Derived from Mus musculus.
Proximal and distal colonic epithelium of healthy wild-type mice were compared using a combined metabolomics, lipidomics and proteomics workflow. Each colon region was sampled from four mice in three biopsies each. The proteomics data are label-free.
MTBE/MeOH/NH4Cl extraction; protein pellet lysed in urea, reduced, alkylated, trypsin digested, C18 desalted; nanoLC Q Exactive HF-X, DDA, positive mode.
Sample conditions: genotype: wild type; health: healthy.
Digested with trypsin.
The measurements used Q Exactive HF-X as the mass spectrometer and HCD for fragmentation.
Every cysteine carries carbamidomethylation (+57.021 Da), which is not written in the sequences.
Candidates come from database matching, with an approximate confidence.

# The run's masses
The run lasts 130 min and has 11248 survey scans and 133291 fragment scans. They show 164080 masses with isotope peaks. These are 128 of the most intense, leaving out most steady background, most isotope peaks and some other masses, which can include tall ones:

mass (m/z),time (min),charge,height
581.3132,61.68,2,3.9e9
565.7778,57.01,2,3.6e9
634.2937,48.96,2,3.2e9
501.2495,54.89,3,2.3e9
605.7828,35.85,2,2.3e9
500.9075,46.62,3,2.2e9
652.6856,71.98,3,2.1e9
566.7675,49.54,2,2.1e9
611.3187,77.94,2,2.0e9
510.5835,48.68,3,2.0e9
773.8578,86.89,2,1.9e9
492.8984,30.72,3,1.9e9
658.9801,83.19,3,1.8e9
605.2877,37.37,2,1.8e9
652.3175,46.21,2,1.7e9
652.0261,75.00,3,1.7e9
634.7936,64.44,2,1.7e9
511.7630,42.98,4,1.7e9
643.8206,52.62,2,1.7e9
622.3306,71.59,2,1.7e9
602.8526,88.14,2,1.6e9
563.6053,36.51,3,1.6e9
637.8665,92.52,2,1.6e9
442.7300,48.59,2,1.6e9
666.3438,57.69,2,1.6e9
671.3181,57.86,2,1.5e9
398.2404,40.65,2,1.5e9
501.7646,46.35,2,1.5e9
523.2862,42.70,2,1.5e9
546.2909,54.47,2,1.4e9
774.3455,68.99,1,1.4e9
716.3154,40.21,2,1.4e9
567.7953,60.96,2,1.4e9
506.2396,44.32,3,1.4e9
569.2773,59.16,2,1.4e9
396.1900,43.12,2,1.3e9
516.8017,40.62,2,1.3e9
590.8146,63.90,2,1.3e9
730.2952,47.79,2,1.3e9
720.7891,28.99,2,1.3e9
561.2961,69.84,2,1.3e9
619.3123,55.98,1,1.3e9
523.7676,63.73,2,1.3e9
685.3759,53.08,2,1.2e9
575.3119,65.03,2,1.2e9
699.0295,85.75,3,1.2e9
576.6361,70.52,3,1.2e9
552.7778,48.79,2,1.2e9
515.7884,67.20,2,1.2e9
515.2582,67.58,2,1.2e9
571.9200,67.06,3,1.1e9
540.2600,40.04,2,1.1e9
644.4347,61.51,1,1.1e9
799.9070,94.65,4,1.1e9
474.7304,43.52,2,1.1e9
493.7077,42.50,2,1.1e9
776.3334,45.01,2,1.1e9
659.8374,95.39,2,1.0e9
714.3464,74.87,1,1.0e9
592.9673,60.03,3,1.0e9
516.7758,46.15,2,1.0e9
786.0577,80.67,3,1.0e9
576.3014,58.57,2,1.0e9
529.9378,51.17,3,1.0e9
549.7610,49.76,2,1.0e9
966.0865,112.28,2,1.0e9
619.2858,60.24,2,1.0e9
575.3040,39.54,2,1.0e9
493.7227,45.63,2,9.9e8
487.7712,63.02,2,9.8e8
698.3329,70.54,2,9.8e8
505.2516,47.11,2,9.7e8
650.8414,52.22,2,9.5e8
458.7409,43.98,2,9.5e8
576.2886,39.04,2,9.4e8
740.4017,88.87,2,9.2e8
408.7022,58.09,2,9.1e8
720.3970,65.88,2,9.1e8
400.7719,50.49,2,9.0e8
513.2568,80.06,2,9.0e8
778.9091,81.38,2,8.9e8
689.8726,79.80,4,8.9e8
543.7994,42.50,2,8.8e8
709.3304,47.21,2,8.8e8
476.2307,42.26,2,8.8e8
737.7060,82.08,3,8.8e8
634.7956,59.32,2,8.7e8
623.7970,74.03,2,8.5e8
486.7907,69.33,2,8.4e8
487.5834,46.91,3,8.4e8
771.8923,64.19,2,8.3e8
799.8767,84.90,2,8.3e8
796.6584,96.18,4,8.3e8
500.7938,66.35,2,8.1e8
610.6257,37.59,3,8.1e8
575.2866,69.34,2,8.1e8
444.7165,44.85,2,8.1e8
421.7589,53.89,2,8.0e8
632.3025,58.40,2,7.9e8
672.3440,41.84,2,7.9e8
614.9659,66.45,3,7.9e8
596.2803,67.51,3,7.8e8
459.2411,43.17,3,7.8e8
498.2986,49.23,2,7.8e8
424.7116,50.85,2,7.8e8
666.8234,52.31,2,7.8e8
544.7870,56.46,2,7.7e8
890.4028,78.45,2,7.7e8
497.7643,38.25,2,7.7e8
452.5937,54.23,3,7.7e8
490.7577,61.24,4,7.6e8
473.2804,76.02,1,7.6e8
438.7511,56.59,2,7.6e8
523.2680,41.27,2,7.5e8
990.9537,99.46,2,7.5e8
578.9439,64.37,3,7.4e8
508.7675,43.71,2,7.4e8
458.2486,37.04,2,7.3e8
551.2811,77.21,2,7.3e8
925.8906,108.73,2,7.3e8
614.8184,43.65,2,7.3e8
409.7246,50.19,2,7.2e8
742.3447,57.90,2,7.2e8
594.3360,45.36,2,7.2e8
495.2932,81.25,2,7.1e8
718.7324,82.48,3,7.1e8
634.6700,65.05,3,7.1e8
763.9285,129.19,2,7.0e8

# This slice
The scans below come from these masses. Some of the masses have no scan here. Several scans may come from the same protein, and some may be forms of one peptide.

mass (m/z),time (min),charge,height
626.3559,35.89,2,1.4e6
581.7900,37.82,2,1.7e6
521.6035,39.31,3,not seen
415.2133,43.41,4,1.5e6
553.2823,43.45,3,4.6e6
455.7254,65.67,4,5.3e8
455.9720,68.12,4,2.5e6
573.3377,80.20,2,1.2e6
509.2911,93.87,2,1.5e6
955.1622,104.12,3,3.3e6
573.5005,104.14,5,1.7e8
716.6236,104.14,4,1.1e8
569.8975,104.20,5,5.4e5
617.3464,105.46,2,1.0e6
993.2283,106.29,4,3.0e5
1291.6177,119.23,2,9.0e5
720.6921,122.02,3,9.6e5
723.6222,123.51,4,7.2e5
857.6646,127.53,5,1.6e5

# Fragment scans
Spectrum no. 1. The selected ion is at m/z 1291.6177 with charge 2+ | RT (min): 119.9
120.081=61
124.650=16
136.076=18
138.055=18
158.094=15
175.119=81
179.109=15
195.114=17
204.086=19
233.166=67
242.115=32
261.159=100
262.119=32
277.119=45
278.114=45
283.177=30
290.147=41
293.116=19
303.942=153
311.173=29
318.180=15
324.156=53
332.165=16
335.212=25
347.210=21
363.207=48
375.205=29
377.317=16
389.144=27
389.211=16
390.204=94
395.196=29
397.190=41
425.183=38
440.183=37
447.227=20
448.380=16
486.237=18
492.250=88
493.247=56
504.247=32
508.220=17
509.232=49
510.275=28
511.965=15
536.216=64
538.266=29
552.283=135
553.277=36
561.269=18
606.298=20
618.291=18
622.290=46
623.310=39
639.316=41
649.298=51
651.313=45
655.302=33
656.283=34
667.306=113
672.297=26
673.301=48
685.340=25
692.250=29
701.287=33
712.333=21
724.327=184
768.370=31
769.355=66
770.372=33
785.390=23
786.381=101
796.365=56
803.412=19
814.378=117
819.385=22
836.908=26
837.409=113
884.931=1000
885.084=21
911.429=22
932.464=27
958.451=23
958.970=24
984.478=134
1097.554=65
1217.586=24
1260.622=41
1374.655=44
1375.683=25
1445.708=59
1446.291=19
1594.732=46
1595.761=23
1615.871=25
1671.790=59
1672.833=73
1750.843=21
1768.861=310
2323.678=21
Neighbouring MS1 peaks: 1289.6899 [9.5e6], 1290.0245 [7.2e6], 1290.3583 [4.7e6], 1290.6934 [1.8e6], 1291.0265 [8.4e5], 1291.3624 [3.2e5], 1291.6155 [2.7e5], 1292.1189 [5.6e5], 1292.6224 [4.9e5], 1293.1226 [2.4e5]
Fragment ions:
| m/z | ion |
|---|---|
| 175.119 | y1 |
| 290.147 | y2 |
| 389.211 | y3 |
| 552.283 | y4 |
| 724.327 | y6 |
| 837.409 | y7 |
| 984.478 | y8 |
| 1097.554 | y9 |
| 1260.622 | y10 |
| 1374.655 | y11 |
| 1445.708 | y12 |
| 1671.790 | y14 |
| 1768.861 | y15 |
| 884.931 | y15^2+ |
| 958.451 | y16^2+ |
| 261.159 | b2 |
| 390.204 | b3 |
| 667.306 | b6 |
| 814.378 | b7 |
| 911.429 | b8 |
| 158.094 | y1-NH3 |
| 819.385 | y7-H2O |
| 1750.843 | y15-H2O |
| 649.298 | b6-H2O |
| 796.365 | b7-H2O |
| 233.166 | a2 |
| 639.316 | a6 |
| 786.381 | a7 |
| 195.114 | int PP |
| 262.119 | int GGF |
| 277.119 | int FE |
| 278.114 | int NY |
| 293.116 | int EY |
| 318.180 | int FLG |
| 324.156 | int PPE |
| 425.183 | int YGGF |
| 440.183 | int FEY |
| 509.232 | int PPEAN |
| 538.266 | int NYLF |
| 672.297 | int PPEANY |
| 120.081 | imm. F |
| 136.076 | imm. Y |
Best candidate: LFEYGGFPPEANYLFLGDYVDR
How sure: 99%
From: Serine/threonine-protein phosphatase PP1-beta catalytic subunit (Ppp1cb, P62141)

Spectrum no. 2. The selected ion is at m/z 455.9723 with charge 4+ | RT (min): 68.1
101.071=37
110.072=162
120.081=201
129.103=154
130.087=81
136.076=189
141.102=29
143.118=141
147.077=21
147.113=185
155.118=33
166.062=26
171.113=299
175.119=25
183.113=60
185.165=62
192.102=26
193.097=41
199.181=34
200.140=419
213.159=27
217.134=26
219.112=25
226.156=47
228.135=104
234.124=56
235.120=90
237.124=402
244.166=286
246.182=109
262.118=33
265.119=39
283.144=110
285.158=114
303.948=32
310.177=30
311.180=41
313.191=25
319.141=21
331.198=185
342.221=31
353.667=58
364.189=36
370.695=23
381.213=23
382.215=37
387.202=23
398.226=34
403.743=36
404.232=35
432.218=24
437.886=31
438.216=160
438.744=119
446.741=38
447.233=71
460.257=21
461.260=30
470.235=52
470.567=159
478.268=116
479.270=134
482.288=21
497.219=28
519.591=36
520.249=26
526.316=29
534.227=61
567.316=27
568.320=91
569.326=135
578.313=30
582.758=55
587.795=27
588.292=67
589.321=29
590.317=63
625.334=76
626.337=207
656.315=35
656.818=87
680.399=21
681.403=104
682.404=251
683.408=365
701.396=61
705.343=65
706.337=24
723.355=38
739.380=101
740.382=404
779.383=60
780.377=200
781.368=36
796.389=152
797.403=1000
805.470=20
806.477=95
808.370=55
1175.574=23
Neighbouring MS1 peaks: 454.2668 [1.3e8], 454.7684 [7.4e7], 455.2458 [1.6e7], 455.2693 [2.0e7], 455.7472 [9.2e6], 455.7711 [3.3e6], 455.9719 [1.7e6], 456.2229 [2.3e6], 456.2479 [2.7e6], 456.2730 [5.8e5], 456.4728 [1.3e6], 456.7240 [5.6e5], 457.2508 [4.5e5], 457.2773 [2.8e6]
Fragment ions:
| m/z | ion |
|---|---|
| 147.113 | y1 |
| 246.182 | y2 |
| 590.317 | y6 |
| 364.189 | y7^2+ |
| 1175.574 | y11 |
| 588.292 | y11^2+ |
| 656.818 | y12^2+ |
| 438.216 | y12^3+ |
| 705.343 | y13^2+ |
| 470.567 | y13^3+ |
| 519.591 | y14^3+ |
| 265.119 | b2 |
| 129.103 | y1-H2O |
| 130.087 | y1-NH3 |
| 796.389 | y8-H2O |
| 237.124 | a2 |
| 497.219 | int PHFD |
| 110.072 | imm. H |
| 120.081 | imm. F |
| 136.076 | imm. Y |
Best candidate: TYFPHFDVSHGSAQ(+0.98)VK
How sure: 95%
From: Hemoglobin subunit alpha (Hba, P01942) (or a close relative)

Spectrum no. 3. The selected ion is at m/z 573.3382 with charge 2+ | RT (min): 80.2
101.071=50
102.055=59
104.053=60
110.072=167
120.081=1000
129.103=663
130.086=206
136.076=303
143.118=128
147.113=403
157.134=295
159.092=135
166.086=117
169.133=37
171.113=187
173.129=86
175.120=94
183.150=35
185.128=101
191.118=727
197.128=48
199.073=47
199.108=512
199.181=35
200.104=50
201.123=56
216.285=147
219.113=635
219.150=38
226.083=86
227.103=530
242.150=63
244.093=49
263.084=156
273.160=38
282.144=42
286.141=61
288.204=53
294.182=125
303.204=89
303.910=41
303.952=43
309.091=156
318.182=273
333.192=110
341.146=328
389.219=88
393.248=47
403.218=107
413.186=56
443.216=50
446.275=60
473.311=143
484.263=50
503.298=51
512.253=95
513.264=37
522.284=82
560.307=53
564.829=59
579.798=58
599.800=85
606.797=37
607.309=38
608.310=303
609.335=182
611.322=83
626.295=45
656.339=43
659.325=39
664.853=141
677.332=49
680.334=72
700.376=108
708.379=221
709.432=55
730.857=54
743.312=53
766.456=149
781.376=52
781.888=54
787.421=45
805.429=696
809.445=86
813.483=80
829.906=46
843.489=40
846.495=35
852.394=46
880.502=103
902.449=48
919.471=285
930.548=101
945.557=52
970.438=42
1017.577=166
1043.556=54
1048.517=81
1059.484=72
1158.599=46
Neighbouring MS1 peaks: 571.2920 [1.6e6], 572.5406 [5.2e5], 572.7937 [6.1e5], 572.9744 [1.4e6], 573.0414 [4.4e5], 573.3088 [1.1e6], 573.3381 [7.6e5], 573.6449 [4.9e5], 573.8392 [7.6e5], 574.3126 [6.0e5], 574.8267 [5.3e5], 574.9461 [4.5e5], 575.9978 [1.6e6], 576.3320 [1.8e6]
Fragment ions:
| m/z | ion |
|---|---|
| 147.113 | y1 |
| 333.192 | y2 |
| 446.275 | y3 |
| 503.298 | y4 |
| 930.548 | y9 |
| 1017.577 | y10 |
| 813.483 | b9 |
| 129.103 | y1-H2O |
| 130.086 | y1-NH3 |
| 199.108 | b2-NH3 |
| 286.141 | b3-NH3 |
| 200.104 | b5-H2O^2+ |
| 513.264 | b6-NH3 |
| 564.829 | precursor-NH3^2+ |
| 159.092 | imm. W |
Best candidate: KSSGGLLGLWK
How sure: 90%
From: Pleckstrin homology domain-containing family O member 2 (Plekho2, Q8K124)

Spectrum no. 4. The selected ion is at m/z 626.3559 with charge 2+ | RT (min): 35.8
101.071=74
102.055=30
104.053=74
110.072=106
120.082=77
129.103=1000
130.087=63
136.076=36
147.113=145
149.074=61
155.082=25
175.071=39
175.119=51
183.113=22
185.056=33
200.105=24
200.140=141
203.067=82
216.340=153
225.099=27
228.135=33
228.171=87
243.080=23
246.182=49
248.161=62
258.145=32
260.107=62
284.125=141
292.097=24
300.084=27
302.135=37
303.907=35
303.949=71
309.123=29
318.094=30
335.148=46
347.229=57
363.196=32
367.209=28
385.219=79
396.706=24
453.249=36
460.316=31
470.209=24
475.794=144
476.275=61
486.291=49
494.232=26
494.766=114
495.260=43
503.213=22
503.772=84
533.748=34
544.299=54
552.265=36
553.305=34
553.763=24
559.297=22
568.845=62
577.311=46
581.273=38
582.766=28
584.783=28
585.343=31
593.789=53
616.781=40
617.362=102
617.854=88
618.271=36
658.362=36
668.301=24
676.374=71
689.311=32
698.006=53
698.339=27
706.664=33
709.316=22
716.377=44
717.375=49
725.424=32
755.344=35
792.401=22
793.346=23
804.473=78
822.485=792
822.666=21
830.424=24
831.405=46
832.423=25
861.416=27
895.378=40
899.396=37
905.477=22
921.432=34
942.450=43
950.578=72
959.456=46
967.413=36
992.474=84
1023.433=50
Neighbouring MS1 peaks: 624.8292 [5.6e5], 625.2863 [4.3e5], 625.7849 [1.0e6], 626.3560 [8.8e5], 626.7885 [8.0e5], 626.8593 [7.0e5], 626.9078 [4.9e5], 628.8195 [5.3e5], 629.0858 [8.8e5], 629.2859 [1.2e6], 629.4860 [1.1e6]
Fragment ions:
| m/z | ion |
|---|---|
| 147.113 | y1 |
| 246.182 | y2 |
| 347.229 | y3 |
| 460.316 | y4 |
| 725.424 | y7 |
| 822.485 | y8 |
| 950.578 | y9 |
| 475.794 | y9^2+ |
| 568.845 | y11^2+ |
| 203.067 | b2 |
| 302.135 | b3 |
| 792.401 | b8 |
| 396.706 | b8^2+ |
| 905.477 | b9 |
| 453.249 | b9^2+ |
| 503.772 | b10^2+ |
| 553.305 | b11^2+ |
| 129.103 | y1-H2O |
| 130.087 | y1-NH3 |
| 228.171 | y2-H2O |
| 804.473 | y8-H2O |
| 185.056 | b2-H2O |
| 284.125 | b3-H2O |
| 494.766 | b10-H2O^2+ |
| 495.260 | b10-NH3^2+ |
| 544.299 | b11-H2O^2+ |
| 175.071 | a2 |
| 617.362 | precursor-H2O^2+ |
| 577.311 | int PGAHLT |
| 110.072 | imm. H |
Best candidate: DSVKPGAHLTVK
How sure: 99%
From: Heterogeneous nuclear ribonucleoprotein A3 (Hnrnpa3, Q8BG05)

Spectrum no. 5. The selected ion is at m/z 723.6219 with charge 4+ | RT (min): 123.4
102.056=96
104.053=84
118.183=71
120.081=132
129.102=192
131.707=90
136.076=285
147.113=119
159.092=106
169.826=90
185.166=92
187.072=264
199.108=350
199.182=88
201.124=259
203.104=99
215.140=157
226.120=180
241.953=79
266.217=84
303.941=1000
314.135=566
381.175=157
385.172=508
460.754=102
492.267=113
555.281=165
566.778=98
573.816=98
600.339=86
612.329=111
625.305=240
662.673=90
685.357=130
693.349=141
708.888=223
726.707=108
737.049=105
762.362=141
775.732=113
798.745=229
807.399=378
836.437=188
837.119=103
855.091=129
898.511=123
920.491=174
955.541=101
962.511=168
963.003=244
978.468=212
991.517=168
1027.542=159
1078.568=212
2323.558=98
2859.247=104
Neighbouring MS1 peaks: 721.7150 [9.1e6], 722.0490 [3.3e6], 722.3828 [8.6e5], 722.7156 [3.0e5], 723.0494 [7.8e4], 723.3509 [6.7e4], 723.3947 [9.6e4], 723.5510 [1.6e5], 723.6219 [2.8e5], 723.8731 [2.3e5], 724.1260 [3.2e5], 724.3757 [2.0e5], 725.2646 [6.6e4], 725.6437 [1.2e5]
Fragment ions:
| m/z | ion |
|---|---|
| 147.113 | y1 |
| 492.267 | y4 |
| 920.491 | y8 |
| 460.754 | y8^2+ |
| 1078.568 | y10 |
| 708.888 | y14^2+ |
| 737.049 | y22^3+ |
| 798.745 | y24^3+ |
| 836.437 | y25^3+ |
| 199.108 | b2 |
| 314.135 | b3 |
| 385.172 | b4 |
| 129.102 | y1-H2O |
| 226.120 | int PGA |
Best candidate: (+27.99)-VADALANAAGHLDDLPGALSALSDLHAHK
How sure: 35%
From: a variant or close relative of Hemoglobin subunit alpha (Hba, P01942), if the peptide is right

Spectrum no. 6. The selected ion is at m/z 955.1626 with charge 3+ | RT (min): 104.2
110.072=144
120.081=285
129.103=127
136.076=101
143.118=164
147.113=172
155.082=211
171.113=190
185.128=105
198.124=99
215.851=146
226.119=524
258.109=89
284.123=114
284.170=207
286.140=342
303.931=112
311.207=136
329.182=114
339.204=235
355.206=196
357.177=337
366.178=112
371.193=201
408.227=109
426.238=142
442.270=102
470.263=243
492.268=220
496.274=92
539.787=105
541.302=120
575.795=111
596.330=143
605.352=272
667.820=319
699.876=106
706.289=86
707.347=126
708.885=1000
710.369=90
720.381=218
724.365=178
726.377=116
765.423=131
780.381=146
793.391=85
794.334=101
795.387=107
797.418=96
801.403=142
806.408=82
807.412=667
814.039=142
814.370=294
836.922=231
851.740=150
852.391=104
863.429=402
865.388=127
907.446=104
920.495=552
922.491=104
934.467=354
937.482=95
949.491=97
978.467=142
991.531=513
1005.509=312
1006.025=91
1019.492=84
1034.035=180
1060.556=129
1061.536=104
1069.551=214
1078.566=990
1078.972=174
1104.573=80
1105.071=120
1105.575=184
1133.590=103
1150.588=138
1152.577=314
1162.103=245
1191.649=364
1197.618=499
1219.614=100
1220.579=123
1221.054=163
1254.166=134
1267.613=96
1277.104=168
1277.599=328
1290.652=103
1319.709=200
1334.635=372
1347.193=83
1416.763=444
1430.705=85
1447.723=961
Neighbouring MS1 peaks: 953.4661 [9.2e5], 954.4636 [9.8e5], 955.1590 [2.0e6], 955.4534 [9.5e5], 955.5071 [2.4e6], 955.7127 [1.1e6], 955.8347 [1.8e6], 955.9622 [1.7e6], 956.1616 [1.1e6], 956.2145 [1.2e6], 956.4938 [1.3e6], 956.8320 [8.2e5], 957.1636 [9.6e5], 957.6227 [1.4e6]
Fragment ions:
| m/z | ion |
|---|---|
| 147.113 | y1 |
| 284.170 | y2 |
| 355.206 | y3 |
| 492.268 | y4 |
| 605.352 | y5 |
| 720.381 | y6 |
| 807.412 | y7 |
| 920.495 | y8 |
| 991.531 | y9 |
| 496.274 | y9^2+ |
| 1078.566 | y10 |
| 539.787 | y10^2+ |
| 1191.649 | y11 |
| 596.330 | y11^2+ |
| 1319.709 | y13 |
| 1416.763 | y14 |
| 708.885 | y14^2+ |
| 765.423 | y15^2+ |
| 1034.035 | y20^2+ |
| 1069.551 | y21^2+ |
| 1105.071 | y22^2+ |
| 1162.103 | y23^2+ |
| 1197.618 | y24^2+ |
| 1254.166 | y25^2+ |
| 1347.193 | y27^2+ |
| 171.113 | b2 |
| 286.140 | b3 |
| 357.177 | b4 |
| 470.263 | b5 |
| 541.302 | b6 |
| 726.377 | b8 |
| 797.418 | b9 |
| 1104.573 | b12 |
| 1219.614 | b13 |
| 1334.635 | b14 |
| 667.820 | b14^2+ |
| 1447.723 | b15 |
| 724.365 | b15^2+ |
| 801.403 | b17^2+ |
| 836.922 | b18^2+ |
| 1290.652 | b27^2+ |
| 129.103 | y1-H2O |
| 1060.556 | y10-H2O |
| 1061.536 | y10-NH3 |
| 699.876 | y14-H2O^2+ |
| 780.381 | b9-NH3 |
| 1430.705 | b15-NH3 |
| 143.118 | a2 |
| 329.182 | a4 |
| 949.491 | precursor-NH3^3+ |
| 155.082 | int PG |
| 185.128 | int AL |
| 226.119 | int PGA |
| 258.109 | int ADA |
| 339.204 | int LPGA |
| 366.178 | int HLD |
| 371.193 | int ADAL |
| 426.238 | int PGALS |
| 110.072 | imm. H |
| 1105.575 | y22^2+ iso1 |
Best candidate: VADALANAAGHLDDLPGALSALSDLHAHK
How sure: 99%
From: a variant or close relative of Hemoglobin subunit alpha (Hba, P01942)

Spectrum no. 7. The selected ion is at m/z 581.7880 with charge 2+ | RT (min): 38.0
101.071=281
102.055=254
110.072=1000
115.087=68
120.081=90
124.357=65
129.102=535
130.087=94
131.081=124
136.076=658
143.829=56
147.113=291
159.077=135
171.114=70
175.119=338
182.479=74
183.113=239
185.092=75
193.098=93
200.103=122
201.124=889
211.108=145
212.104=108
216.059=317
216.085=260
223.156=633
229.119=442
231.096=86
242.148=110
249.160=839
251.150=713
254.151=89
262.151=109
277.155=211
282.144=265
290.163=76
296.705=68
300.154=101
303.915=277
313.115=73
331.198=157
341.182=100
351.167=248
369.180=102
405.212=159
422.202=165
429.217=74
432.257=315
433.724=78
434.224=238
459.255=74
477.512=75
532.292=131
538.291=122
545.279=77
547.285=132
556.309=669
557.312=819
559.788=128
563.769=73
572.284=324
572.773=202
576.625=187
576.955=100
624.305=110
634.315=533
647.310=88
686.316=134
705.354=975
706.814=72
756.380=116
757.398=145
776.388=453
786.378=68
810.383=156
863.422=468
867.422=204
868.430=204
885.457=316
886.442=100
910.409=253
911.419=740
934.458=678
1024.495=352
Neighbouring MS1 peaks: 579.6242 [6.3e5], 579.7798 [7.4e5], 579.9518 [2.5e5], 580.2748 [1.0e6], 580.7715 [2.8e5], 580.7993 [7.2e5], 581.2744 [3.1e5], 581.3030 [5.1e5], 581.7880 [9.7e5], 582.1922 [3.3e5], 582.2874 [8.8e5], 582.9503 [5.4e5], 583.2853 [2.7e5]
Fragment ions:
| m/z | ion |
|---|---|
| 175.119 | y1 |
| 262.151 | y2 |
| 432.257 | y4 |
| 547.285 | y5 |
| 634.315 | y6 |
| 705.354 | y7 |
| 776.388 | y8 |
| 863.422 | y9 |
| 934.458 | y10 |
| 229.119 | b2 |
| 300.154 | b3 |
| 211.108 | b2-H2O |
| 282.144 | b3-H2O |
| 369.180 | b4-H2O |
| 102.055 | a1 |
| 201.124 | a2 |
Best candidate: EVASAASDGLSR
How sure: 99%
From: Pleckstrin homology domain-containing family O member 2 (Plekho2, Q8K124)

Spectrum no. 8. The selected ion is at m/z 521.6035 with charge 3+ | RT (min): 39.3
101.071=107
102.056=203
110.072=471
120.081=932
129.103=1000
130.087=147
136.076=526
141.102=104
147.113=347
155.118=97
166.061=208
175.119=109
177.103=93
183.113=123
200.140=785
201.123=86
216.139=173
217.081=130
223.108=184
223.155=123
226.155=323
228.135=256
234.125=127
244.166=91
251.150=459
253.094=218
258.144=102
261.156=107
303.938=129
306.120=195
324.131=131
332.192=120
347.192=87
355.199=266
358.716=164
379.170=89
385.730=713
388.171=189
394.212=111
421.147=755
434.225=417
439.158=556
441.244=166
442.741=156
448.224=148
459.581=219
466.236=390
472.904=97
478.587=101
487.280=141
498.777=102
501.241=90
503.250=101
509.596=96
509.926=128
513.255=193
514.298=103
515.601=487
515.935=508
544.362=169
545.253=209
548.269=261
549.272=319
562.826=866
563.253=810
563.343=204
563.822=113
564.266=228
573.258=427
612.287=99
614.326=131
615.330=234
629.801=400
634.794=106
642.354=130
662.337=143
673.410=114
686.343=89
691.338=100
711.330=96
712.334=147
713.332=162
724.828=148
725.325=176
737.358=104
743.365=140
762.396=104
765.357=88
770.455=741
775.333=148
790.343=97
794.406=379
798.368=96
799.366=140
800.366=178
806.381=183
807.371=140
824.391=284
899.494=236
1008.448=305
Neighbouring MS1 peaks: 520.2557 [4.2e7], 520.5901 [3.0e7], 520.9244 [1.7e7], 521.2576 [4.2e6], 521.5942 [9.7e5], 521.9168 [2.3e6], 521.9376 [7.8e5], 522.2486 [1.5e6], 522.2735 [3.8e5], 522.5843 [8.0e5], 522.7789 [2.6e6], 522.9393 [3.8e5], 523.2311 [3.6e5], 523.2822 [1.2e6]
Fragment ions:
| m/z | ion |
|---|---|
| 147.113 | y1 |
| 544.362 | y4 |
| 770.455 | y6 |
| 385.730 | y6^2+ |
| 899.494 | y7 |
| 514.298 | y8^2+ |
| 562.826 | y9^2+ |
| 459.581 | y11^3+ |
| 478.587 | y12^3+ |
| 324.131 | b3 |
| 439.158 | b4 |
| 129.103 | y1-H2O |
| 130.087 | y1-NH3 |
| 200.140 | y3-NH3^2+ |
| 441.244 | y7-H2O^2+ |
| 306.120 | b3-H2O |
| 421.147 | b4-H2O |
| 775.333 | b7-H2O |
| 388.171 | b7-H2O^2+ |
| 102.056 | a1 |
| 515.601 | precursor-H2O^3+ |
| 355.199 | int PKE |
| 101.071 | imm. Q |
| 110.072 | imm. H |
| 515.935 | precursor-H2O^3+ iso1 |
Best candidate: EGHDPKEPEQLRK
How sure: 99%
From: Heterogeneous nuclear ribonucleoprotein A3 (Hnrnpa3, Q8BG05)
Another precursor seems to contribute: KTGQAAGFSYTDANK [z=3] - y2 261.156, y3 332.192, y5 548.269, b7 614.326, y6 711.330, y7 798.368

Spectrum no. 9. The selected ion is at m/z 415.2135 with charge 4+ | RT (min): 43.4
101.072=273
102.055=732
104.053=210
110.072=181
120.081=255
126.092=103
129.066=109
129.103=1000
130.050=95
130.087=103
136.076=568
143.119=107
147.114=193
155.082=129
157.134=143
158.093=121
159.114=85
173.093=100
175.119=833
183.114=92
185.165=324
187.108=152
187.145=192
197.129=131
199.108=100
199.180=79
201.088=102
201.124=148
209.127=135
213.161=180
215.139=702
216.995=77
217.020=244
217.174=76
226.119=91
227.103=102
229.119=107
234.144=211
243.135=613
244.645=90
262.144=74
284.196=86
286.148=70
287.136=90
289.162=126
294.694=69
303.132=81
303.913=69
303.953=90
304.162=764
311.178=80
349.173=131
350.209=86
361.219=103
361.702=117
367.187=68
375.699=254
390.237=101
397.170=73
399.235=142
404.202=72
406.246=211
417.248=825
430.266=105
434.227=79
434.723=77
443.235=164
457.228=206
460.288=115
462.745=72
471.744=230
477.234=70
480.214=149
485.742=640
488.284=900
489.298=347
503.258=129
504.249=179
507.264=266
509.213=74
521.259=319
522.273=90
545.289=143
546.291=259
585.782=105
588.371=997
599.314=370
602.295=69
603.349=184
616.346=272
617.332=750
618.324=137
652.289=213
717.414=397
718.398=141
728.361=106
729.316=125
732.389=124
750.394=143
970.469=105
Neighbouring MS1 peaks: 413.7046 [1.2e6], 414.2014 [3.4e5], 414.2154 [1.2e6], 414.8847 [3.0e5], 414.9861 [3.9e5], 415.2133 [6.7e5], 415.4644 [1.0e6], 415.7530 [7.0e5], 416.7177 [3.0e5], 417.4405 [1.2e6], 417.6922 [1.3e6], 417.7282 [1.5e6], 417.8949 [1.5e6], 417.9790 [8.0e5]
Fragment ions:
| m/z | ion |
|---|---|
| 175.119 | y1 |
| 304.162 | y2 |
| 417.248 | y3 |
| 209.127 | y3^2+ |
| 488.284 | y4 |
| 244.645 | y4^2+ |
| 617.332 | y5 |
| 311.178 | b7^2+ |
| 750.394 | b8 |
| 375.699 | b8^2+ |
| 457.228 | b9^2+ |
| 970.469 | b10 |
| 485.742 | b10^2+ |
| 521.259 | b11^2+ |
| 585.782 | b12^2+ |
| 158.093 | y1-NH3 |
| 286.148 | y2-H2O |
| 287.136 | y2-NH3 |
| 399.235 | y3-H2O |
| 599.314 | y5-H2O |
| 728.361 | y7-NH3 |
| 732.389 | b8-H2O |
| 367.187 | b8-NH3^2+ |
| 477.234 | b10-NH3^2+ |
| 102.055 | imm. E |
| 110.072 | imm. H |
| 136.076 | imm. Y |
Best candidate: KIGGHGAEYGAEALER
How sure: 99%
From: Hemoglobin subunit alpha (Hba, P01942) (or a close relative)

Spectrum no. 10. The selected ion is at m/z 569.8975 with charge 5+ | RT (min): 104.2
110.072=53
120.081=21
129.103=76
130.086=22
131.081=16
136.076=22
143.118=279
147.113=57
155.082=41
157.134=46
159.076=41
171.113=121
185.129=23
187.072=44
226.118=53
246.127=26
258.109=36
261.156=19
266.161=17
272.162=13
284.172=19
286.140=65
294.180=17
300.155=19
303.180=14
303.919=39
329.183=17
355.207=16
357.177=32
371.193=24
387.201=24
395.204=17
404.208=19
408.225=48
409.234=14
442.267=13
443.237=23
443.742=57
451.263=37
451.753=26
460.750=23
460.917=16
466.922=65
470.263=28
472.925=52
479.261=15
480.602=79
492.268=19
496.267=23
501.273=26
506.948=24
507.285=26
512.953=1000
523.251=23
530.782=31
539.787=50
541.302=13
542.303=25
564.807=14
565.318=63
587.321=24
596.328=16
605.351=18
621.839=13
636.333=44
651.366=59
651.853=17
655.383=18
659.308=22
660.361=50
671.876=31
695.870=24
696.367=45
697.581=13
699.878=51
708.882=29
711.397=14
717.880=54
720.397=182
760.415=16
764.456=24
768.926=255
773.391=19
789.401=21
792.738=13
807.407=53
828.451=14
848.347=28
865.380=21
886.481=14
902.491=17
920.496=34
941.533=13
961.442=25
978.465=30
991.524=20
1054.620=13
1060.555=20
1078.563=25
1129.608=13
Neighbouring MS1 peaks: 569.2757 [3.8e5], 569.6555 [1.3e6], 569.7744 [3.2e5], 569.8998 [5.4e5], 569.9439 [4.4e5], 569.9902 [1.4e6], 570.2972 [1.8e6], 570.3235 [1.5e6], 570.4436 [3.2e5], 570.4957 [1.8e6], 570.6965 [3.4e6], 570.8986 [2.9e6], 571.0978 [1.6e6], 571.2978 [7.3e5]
Fragment ions:
| m/z | ion |
|---|---|
| 147.113 | y1 |
| 284.172 | y2 |
| 355.207 | y3 |
| 492.268 | y4 |
| 605.351 | y5 |
| 303.180 | y5^2+ |
| 807.407 | y7 |
| 404.208 | y7^2+ |
| 920.496 | y8 |
| 460.750 | y8^2+ |
| 991.524 | y9 |
| 496.267 | y9^2+ |
| 1078.563 | y10 |
| 539.787 | y10^2+ |
| 596.328 | y11^2+ |
| 660.361 | y13^2+ |
| 708.882 | y14^2+ |
| 472.925 | y14^3+ |
| 1060.555 | y21^2+ |
| 792.738 | y24^3+ |
| 171.113 | b2 |
| 286.140 | b3 |
| 357.177 | b4 |
| 470.263 | b5 |
| 541.302 | b6 |
| 129.103 | y1-H2O |
| 130.086 | y1-NH3 |
| 266.161 | y2-H2O |
| 789.401 | y7-H2O |
| 395.204 | y7-H2O^2+ |
| 902.491 | y8-H2O |
| 530.782 | y10-H2O^2+ |
| 587.321 | y11-H2O^2+ |
| 699.878 | y14-H2O^2+ |
| 143.118 | a2 |
| 329.183 | a4 |
| 442.267 | a5 |
| 226.118 | int PGA |
| 258.109 | int ADA |
| 272.162 | int ALS |
| 300.155 | int DAL |
| 371.193 | int ADAL |
| 110.072 | imm. H |
Best candidate: VADALANAAGHLD(-18.01)DLPGALSALSDLHAHK
How sure: 40%
Other possibilities: VADALANAAGHLDD(-18.01)LPGALSALSDLHAHK, probability 40%
These differ only in where the modification sits.
From: a variant or close relative of Hemoglobin subunit alpha (Hba, P01942), if the peptide is right

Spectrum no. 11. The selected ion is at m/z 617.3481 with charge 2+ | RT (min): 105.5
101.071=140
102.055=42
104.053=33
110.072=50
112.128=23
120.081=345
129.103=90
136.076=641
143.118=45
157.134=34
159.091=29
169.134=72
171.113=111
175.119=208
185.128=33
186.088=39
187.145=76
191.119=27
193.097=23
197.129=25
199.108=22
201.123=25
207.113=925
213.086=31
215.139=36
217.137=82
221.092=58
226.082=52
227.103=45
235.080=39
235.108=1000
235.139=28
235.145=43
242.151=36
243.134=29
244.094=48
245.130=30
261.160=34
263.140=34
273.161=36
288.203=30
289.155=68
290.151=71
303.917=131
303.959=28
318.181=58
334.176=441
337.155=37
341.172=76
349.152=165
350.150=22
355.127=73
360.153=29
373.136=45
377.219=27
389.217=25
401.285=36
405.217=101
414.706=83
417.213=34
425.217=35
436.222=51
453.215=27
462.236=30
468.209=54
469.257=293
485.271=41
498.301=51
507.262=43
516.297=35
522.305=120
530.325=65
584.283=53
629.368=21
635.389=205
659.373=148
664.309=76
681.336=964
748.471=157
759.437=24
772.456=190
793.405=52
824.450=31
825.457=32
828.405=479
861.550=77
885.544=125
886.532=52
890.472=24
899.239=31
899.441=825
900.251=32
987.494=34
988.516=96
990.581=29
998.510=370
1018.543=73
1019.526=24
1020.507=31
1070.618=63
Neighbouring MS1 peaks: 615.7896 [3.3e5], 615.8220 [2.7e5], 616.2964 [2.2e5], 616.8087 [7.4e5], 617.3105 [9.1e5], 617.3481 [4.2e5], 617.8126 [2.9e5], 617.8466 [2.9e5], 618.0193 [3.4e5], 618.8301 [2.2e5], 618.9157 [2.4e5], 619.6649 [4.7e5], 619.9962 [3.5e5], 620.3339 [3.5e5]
Fragment ions:
| m/z | ion |
|---|---|
| 175.119 | y1 |
| 288.203 | y2 |
| 401.285 | y3 |
| 530.325 | y4 |
| 659.373 | y5 |
| 772.456 | y6 |
| 885.544 | y7 |
| 1070.618 | y9 |
| 221.092 | b2 |
| 349.152 | b3 |
| 462.236 | b4 |
| 498.301 | y8-H2O^2+ |
| 193.097 | a2 |
| 101.071 | imm. Q |
| 102.055 | imm. E |
| 136.076 | imm. Y |
Best candidate: YGQLLEELLR
How sure: 99%
From: Rho guanine nucleotide exchange factor 40 (Arhgef40, Q3UPH7)
Another precursor seems to contribute: AYVAFPDFFR [z=2] - b2 235.108, b3 334.176, y3 469.257, y4 584.283, y5 681.336, y6 828.405, y7 899.441, y8 998.510

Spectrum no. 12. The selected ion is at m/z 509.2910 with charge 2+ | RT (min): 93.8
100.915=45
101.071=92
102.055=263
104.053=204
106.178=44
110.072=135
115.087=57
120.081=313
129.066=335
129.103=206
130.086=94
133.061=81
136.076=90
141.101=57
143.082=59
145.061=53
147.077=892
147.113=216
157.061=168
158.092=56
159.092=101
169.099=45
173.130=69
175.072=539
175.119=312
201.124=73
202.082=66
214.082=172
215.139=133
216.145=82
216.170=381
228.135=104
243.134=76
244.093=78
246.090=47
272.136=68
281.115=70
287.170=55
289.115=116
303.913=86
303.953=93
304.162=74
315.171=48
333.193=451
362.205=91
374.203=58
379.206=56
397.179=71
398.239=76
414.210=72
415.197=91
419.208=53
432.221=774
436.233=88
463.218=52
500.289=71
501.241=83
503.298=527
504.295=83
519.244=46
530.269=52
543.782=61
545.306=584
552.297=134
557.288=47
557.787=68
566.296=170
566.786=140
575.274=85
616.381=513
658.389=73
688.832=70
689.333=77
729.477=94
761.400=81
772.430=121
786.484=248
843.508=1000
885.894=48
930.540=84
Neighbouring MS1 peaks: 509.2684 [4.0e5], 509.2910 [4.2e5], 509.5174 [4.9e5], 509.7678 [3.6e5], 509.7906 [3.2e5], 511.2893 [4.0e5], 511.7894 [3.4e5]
Relative to scan 3, this peptide measures about 128.09 Da lighter. Recurring here: scan 3's y1, y2, y4 and y9.
Fragment ions:
| m/z | ion |
|---|---|
| 147.113 | y1 |
| 333.193 | y2 |
| 503.298 | y4 |
| 616.381 | y5 |
| 729.477 | y6 |
| 786.484 | y7 |
| 843.508 | y8 |
| 930.540 | y9 |
| 175.072 | b2 |
| 289.115 | b4 |
| 129.103 | y1-H2O |
| 130.086 | y1-NH3 |
| 157.061 | b2-H2O |
| 214.082 | b3-H2O |
| 147.077 | a2 |
| 500.289 | precursor-H2O^2+ |
| 145.061 | int SG |
| 202.082 | int SGG |
| 228.135 | int GGL |
| 159.092 | imm. W |
Best candidate: SSGGLLGLWK
How sure: 99%
From: Pleckstrin homology domain-containing family O member 2 (Plekho2, Q8K124)
Another precursor seems to contribute: RDFKVDQEIMNIIQER [z=4] - y1 175.119, b2 272.136, y2 304.162, y3 432.221, y4 545.306, y5 658.389, b6 761.400, y6 772.430

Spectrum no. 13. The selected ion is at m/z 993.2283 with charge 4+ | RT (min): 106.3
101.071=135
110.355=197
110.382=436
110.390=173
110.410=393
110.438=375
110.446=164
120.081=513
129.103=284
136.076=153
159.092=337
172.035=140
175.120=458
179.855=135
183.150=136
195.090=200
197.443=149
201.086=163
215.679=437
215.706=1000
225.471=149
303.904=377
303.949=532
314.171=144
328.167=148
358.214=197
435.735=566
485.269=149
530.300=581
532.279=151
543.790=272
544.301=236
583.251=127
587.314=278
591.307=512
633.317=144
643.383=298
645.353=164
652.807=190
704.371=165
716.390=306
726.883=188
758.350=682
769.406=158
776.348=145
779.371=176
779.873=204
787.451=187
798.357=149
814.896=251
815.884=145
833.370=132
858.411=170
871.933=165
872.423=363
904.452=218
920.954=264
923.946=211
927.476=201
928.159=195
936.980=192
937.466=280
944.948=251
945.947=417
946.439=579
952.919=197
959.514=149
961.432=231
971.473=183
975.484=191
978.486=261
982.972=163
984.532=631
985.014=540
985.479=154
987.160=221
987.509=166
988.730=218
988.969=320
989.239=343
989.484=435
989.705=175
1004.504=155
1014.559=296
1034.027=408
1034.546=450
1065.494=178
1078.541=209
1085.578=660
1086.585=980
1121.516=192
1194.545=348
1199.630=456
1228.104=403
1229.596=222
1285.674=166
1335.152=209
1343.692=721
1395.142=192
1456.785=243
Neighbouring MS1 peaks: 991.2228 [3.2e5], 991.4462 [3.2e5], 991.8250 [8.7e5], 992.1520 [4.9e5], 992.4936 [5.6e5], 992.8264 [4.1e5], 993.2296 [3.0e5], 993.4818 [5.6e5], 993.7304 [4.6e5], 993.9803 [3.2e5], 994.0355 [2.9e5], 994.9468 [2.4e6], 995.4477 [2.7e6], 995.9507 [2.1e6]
Fragment ions:
| m/z | ion |
|---|---|
| 175.120 | y1 |
| 758.350 | y13^2+ |
| 1065.494 | y18^2+ |
| 1395.142 | y24^2+ |
| 435.735 | b7^2+ |
| 485.269 | b8^2+ |
| 591.307 | b10^2+ |
| 726.883 | b13^2+ |
| 920.954 | b16^2+ |
| 1034.027 | b18^2+ |
| 1228.104 | b21^2+ |
| 633.317 | b11-NH3^2+ |
| 988.730 | precursor-H2O^4+ |
| 988.969 | precursor-NH3^4+ |
| 101.071 | imm. Q |
| 159.092 | imm. W |
Best candidate: RIMRPTDVPDTGLLCDLLWSDPDKDVQGWGENDR
How sure: 90%
From: Serine/threonine-protein phosphatase PP1-beta catalytic subunit (Ppp1cb, P62141)
Another precursor seems to contribute: LPFTALGSGQGAAVALLEDR [z=2] - b3 358.214, b5 530.300, b6 643.383, y5 645.353, y6 716.390, y10 1014.559, y12 1199.630, y14 1343.692

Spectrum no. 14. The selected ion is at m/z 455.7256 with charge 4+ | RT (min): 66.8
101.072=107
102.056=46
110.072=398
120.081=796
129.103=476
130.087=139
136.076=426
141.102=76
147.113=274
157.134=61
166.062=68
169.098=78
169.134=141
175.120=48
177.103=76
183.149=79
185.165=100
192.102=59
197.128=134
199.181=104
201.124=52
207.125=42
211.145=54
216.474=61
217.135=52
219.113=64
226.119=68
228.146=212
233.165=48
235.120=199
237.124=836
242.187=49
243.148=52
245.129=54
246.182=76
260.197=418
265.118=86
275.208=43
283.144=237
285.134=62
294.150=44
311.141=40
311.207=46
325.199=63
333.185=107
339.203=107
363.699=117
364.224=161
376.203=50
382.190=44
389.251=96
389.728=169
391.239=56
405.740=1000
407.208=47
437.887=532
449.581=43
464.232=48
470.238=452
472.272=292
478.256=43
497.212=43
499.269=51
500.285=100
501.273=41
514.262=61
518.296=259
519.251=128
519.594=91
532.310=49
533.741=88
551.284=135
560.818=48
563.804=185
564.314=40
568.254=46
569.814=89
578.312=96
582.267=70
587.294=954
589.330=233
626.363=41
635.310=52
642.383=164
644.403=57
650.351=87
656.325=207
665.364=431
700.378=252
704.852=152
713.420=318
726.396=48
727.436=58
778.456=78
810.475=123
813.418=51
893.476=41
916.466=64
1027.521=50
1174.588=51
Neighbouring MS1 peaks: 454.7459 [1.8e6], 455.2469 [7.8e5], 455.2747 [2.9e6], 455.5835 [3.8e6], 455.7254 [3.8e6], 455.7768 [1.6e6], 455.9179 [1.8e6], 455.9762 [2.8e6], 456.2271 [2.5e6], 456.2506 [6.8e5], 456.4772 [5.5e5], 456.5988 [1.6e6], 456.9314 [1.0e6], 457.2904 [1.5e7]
Relative to scan 2, the neutral mass is about 0.99 Da lighter. Recurring here: that scan's b2, y1 and y2. Shifted by that mass, divided by the ion's charge: that scan's y6 to 589.330, y7^2+ to 363.699, y11 to 1174.588, y12^2+ to 656.325, y12^3+ to 437.887.
Fragment ions:
| m/z | ion |
|---|---|
| 147.113 | y1 |
| 246.182 | y2 |
| 532.310 | y5 |
| 589.330 | y6 |
| 726.396 | y7 |
| 363.699 | y7^2+ |
| 813.418 | y8 |
| 1027.521 | y10 |
| 514.262 | y10^2+ |
| 1174.588 | y11 |
| 656.325 | y12^2+ |
| 437.887 | y12^3+ |
| 704.852 | y13^2+ |
| 470.238 | y13^3+ |
| 265.118 | b2 |
| 129.103 | y1-H2O |
| 130.087 | y1-NH3 |
| 237.124 | a2 |
| 382.190 | int FPH |
| 497.212 | int PHFD |
| 101.072 | imm. Q |
| 110.072 | imm. H |
| 120.081 | imm. F |
| 136.076 | imm. Y |
Best candidate: TYFPHFDVSHGSAQVK
How sure: 99%
From: Hemoglobin subunit alpha (Hba, P01942) (or a close relative)
Another precursor seems to contribute: RAPFDLFENKK [z=3] - b2 228.146, y2 275.208, b3 325.199, y3 389.251, y4 518.296, b5 587.294, y5 665.364, b6 700.378, y7 893.476

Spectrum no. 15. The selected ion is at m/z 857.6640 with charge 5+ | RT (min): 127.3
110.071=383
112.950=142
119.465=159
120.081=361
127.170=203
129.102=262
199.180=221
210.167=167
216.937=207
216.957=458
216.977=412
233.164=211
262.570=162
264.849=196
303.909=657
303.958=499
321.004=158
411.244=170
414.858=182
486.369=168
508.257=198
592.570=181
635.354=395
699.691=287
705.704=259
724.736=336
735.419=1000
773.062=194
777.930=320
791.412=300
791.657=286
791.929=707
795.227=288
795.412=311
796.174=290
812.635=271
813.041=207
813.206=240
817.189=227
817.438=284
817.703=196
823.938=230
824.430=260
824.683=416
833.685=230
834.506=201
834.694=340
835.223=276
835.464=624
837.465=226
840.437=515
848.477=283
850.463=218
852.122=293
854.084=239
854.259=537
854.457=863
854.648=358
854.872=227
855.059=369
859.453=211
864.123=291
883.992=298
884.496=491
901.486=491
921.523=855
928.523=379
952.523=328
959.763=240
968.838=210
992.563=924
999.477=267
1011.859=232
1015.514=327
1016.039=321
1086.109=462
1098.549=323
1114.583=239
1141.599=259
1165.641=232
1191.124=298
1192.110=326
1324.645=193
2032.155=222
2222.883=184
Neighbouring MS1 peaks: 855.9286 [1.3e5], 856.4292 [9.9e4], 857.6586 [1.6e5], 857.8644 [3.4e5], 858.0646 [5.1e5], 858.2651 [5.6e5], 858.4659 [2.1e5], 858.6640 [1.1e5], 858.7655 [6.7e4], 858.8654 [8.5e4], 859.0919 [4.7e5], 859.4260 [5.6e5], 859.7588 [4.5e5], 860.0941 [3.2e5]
Fragment ions:
| m/z | ion |
|---|---|
| 735.419 | y7 |
| 834.506 | y8 |
| 921.523 | y9 |
| 992.563 | y10 |
| 848.477 | y16^2+ |
| 883.992 | y17^2+ |
| 952.523 | y18^2+ |
| 635.354 | y18^3+ |
| 1086.109 | y21^2+ |
| 901.486 | y26^3+ |
| 837.465 | b7 |
| 791.929 | b14^2+ |
| 1141.599 | b21^2+ |
| 1191.124 | b22^2+ |
| 968.838 | b27^3+ |
| 129.102 | y1-H2O |
| 199.180 | a2 |
| 854.259 | precursor-NH3^5+ |
| 110.071 | imm. H |
| 120.081 | imm. F |
| 854.457 | precursor-NH3^5+ iso1 |
| 884.496 | y17^2+ iso1 |
Best candidate: LLSHCLLVTLASHHPADFTPAVHASLDKFLASVSTVLTSK
How sure: 45%
Other possibilities: LLSHCLLVTLASHHPADFTPAVHASLDKFIASVSTVLTSK, probability 45%
I/L variants: identical fragment masses.
From: Hemoglobin subunit alpha (Hba, P01942) (or a close relative)

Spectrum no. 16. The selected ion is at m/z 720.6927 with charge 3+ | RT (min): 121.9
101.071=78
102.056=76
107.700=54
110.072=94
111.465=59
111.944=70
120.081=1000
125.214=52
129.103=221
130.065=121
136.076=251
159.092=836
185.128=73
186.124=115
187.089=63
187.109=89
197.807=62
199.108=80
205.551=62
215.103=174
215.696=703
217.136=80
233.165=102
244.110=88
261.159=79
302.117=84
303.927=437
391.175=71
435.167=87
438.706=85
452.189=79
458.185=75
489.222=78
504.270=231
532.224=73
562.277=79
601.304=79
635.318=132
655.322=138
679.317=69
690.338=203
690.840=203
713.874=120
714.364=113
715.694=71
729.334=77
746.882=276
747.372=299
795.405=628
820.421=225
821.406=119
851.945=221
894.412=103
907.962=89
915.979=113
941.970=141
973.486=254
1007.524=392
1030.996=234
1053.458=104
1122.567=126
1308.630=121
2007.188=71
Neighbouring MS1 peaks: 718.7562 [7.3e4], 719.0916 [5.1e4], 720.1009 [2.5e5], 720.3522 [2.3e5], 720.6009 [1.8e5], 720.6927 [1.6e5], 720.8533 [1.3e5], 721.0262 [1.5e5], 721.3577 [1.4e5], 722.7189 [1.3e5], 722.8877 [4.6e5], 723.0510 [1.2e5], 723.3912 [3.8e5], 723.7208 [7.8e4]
Fragment ions:
| m/z | ion |
|---|---|
| 713.874 | y11^2+ |
| 795.405 | y12^2+ |
| 851.945 | y13^2+ |
| 915.979 | y14^2+ |
| 973.486 | y15^2+ |
| 1030.996 | y16^2+ |
| 215.103 | b2 |
| 458.185 | b4 |
| 186.124 | y3-H2O^2+ |
| 187.109 | a2 |
| 101.071 | imm. Q |
| 102.056 | imm. E |
| 120.081 | imm. F |
| 136.076 | imm. Y |
Best candidate: VDDQIYSEFREIFETLR
How sure: 90%
From: Protein PBDC1 (Pbdc1, Q9D0B6)
Another precursor seems to contribute: QGHEPPTFTGWFLAWDPFKWSNTK [z=4] - b4 452.189, y5 635.318, b8 894.412, y9 1122.567

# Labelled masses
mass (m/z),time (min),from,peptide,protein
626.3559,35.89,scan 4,DSVKPGAHLTVK,Hnrnpa3
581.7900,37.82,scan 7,EVASAASDGLSR,Plekho2
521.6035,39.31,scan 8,EGHDPKEPEQLRK,Hnrnpa3
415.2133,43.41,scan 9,KIGGHGAEYGAEALER,Hba (or a close relative)
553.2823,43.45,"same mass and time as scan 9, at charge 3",KIGGHGAEYGAEALER,Hba (or a close relative)
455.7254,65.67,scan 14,TYFPHFDVSHGSAQVK,Hba (or a close relative)
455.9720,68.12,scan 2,TYFPHFDVSHGSAQ(+0.98)VK,Hba (or a close relative)
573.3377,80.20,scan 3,KSSGGLLGLWK,Plekho2
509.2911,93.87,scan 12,SSGGLLGLWK,Plekho2
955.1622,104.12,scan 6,VADALANAAGHLDDLPGALSALSDLHAHK,a variant or close relative of Hba
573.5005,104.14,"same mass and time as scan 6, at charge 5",VADALANAAGHLDDLPGALSALSDLHAHK,a variant or close relative of Hba
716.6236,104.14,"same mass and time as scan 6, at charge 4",VADALANAAGHLDDLPGALSALSDLHAHK,a variant or close relative of Hba
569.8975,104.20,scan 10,VADALANAAGHLD(-18.01)DLPGALSALSDLHAHK (only a guess),"a variant or close relative of Hba, if the peptide is right"
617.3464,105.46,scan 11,YGQLLEELLR,Arhgef40
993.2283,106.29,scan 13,RIMRPTDVPDTGLLCDLLWSDPDKDVQGWGENDR,Ppp1cb
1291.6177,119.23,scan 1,LFEYGGFPPEANYLFLGDYVDR,Ppp1cb
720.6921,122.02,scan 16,VDDQIYSEFREIFETLR,Pbdc1
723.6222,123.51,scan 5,(+27.99)-VADALANAAGHLDDLPGALSALSDLHAHK (only a guess),"a variant or close relative of Hba, if the peptide is right"
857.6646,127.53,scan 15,LLSHCLLVTLASHHPADFTPAVHASLDKFLASVSTVLTSK (I or L uncertain),Hba (or a close relative)

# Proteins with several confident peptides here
- Scans 1 and 13: 2 peptides of Serine/threonine-protein phosphatase PP1-beta catalytic subunit (Ppp1cb, P62141). These scans cover residues 74-95 and 187-220 of its 327 residues.
- Scans 2, 6, 9, 14 and 15: 4 peptides of Hemoglobin subunit alpha (Hba, P01942) or of its close relatives. Scans 5 and 10 may belong here too.
- Scans 3, 7 and 12: 3 peptides of Pleckstrin homology domain-containing family O member 2 (Plekho2, Q8K124). These scans cover residues 27-37 and 162-173 of its 495 residues.
- Scans 4 and 8: 2 peptides of Heterogeneous nuclear ribonucleoprotein A3 (Hnrnpa3, Q8BG05). These scans cover residues 24-36 and 115-126 of its 379 residues.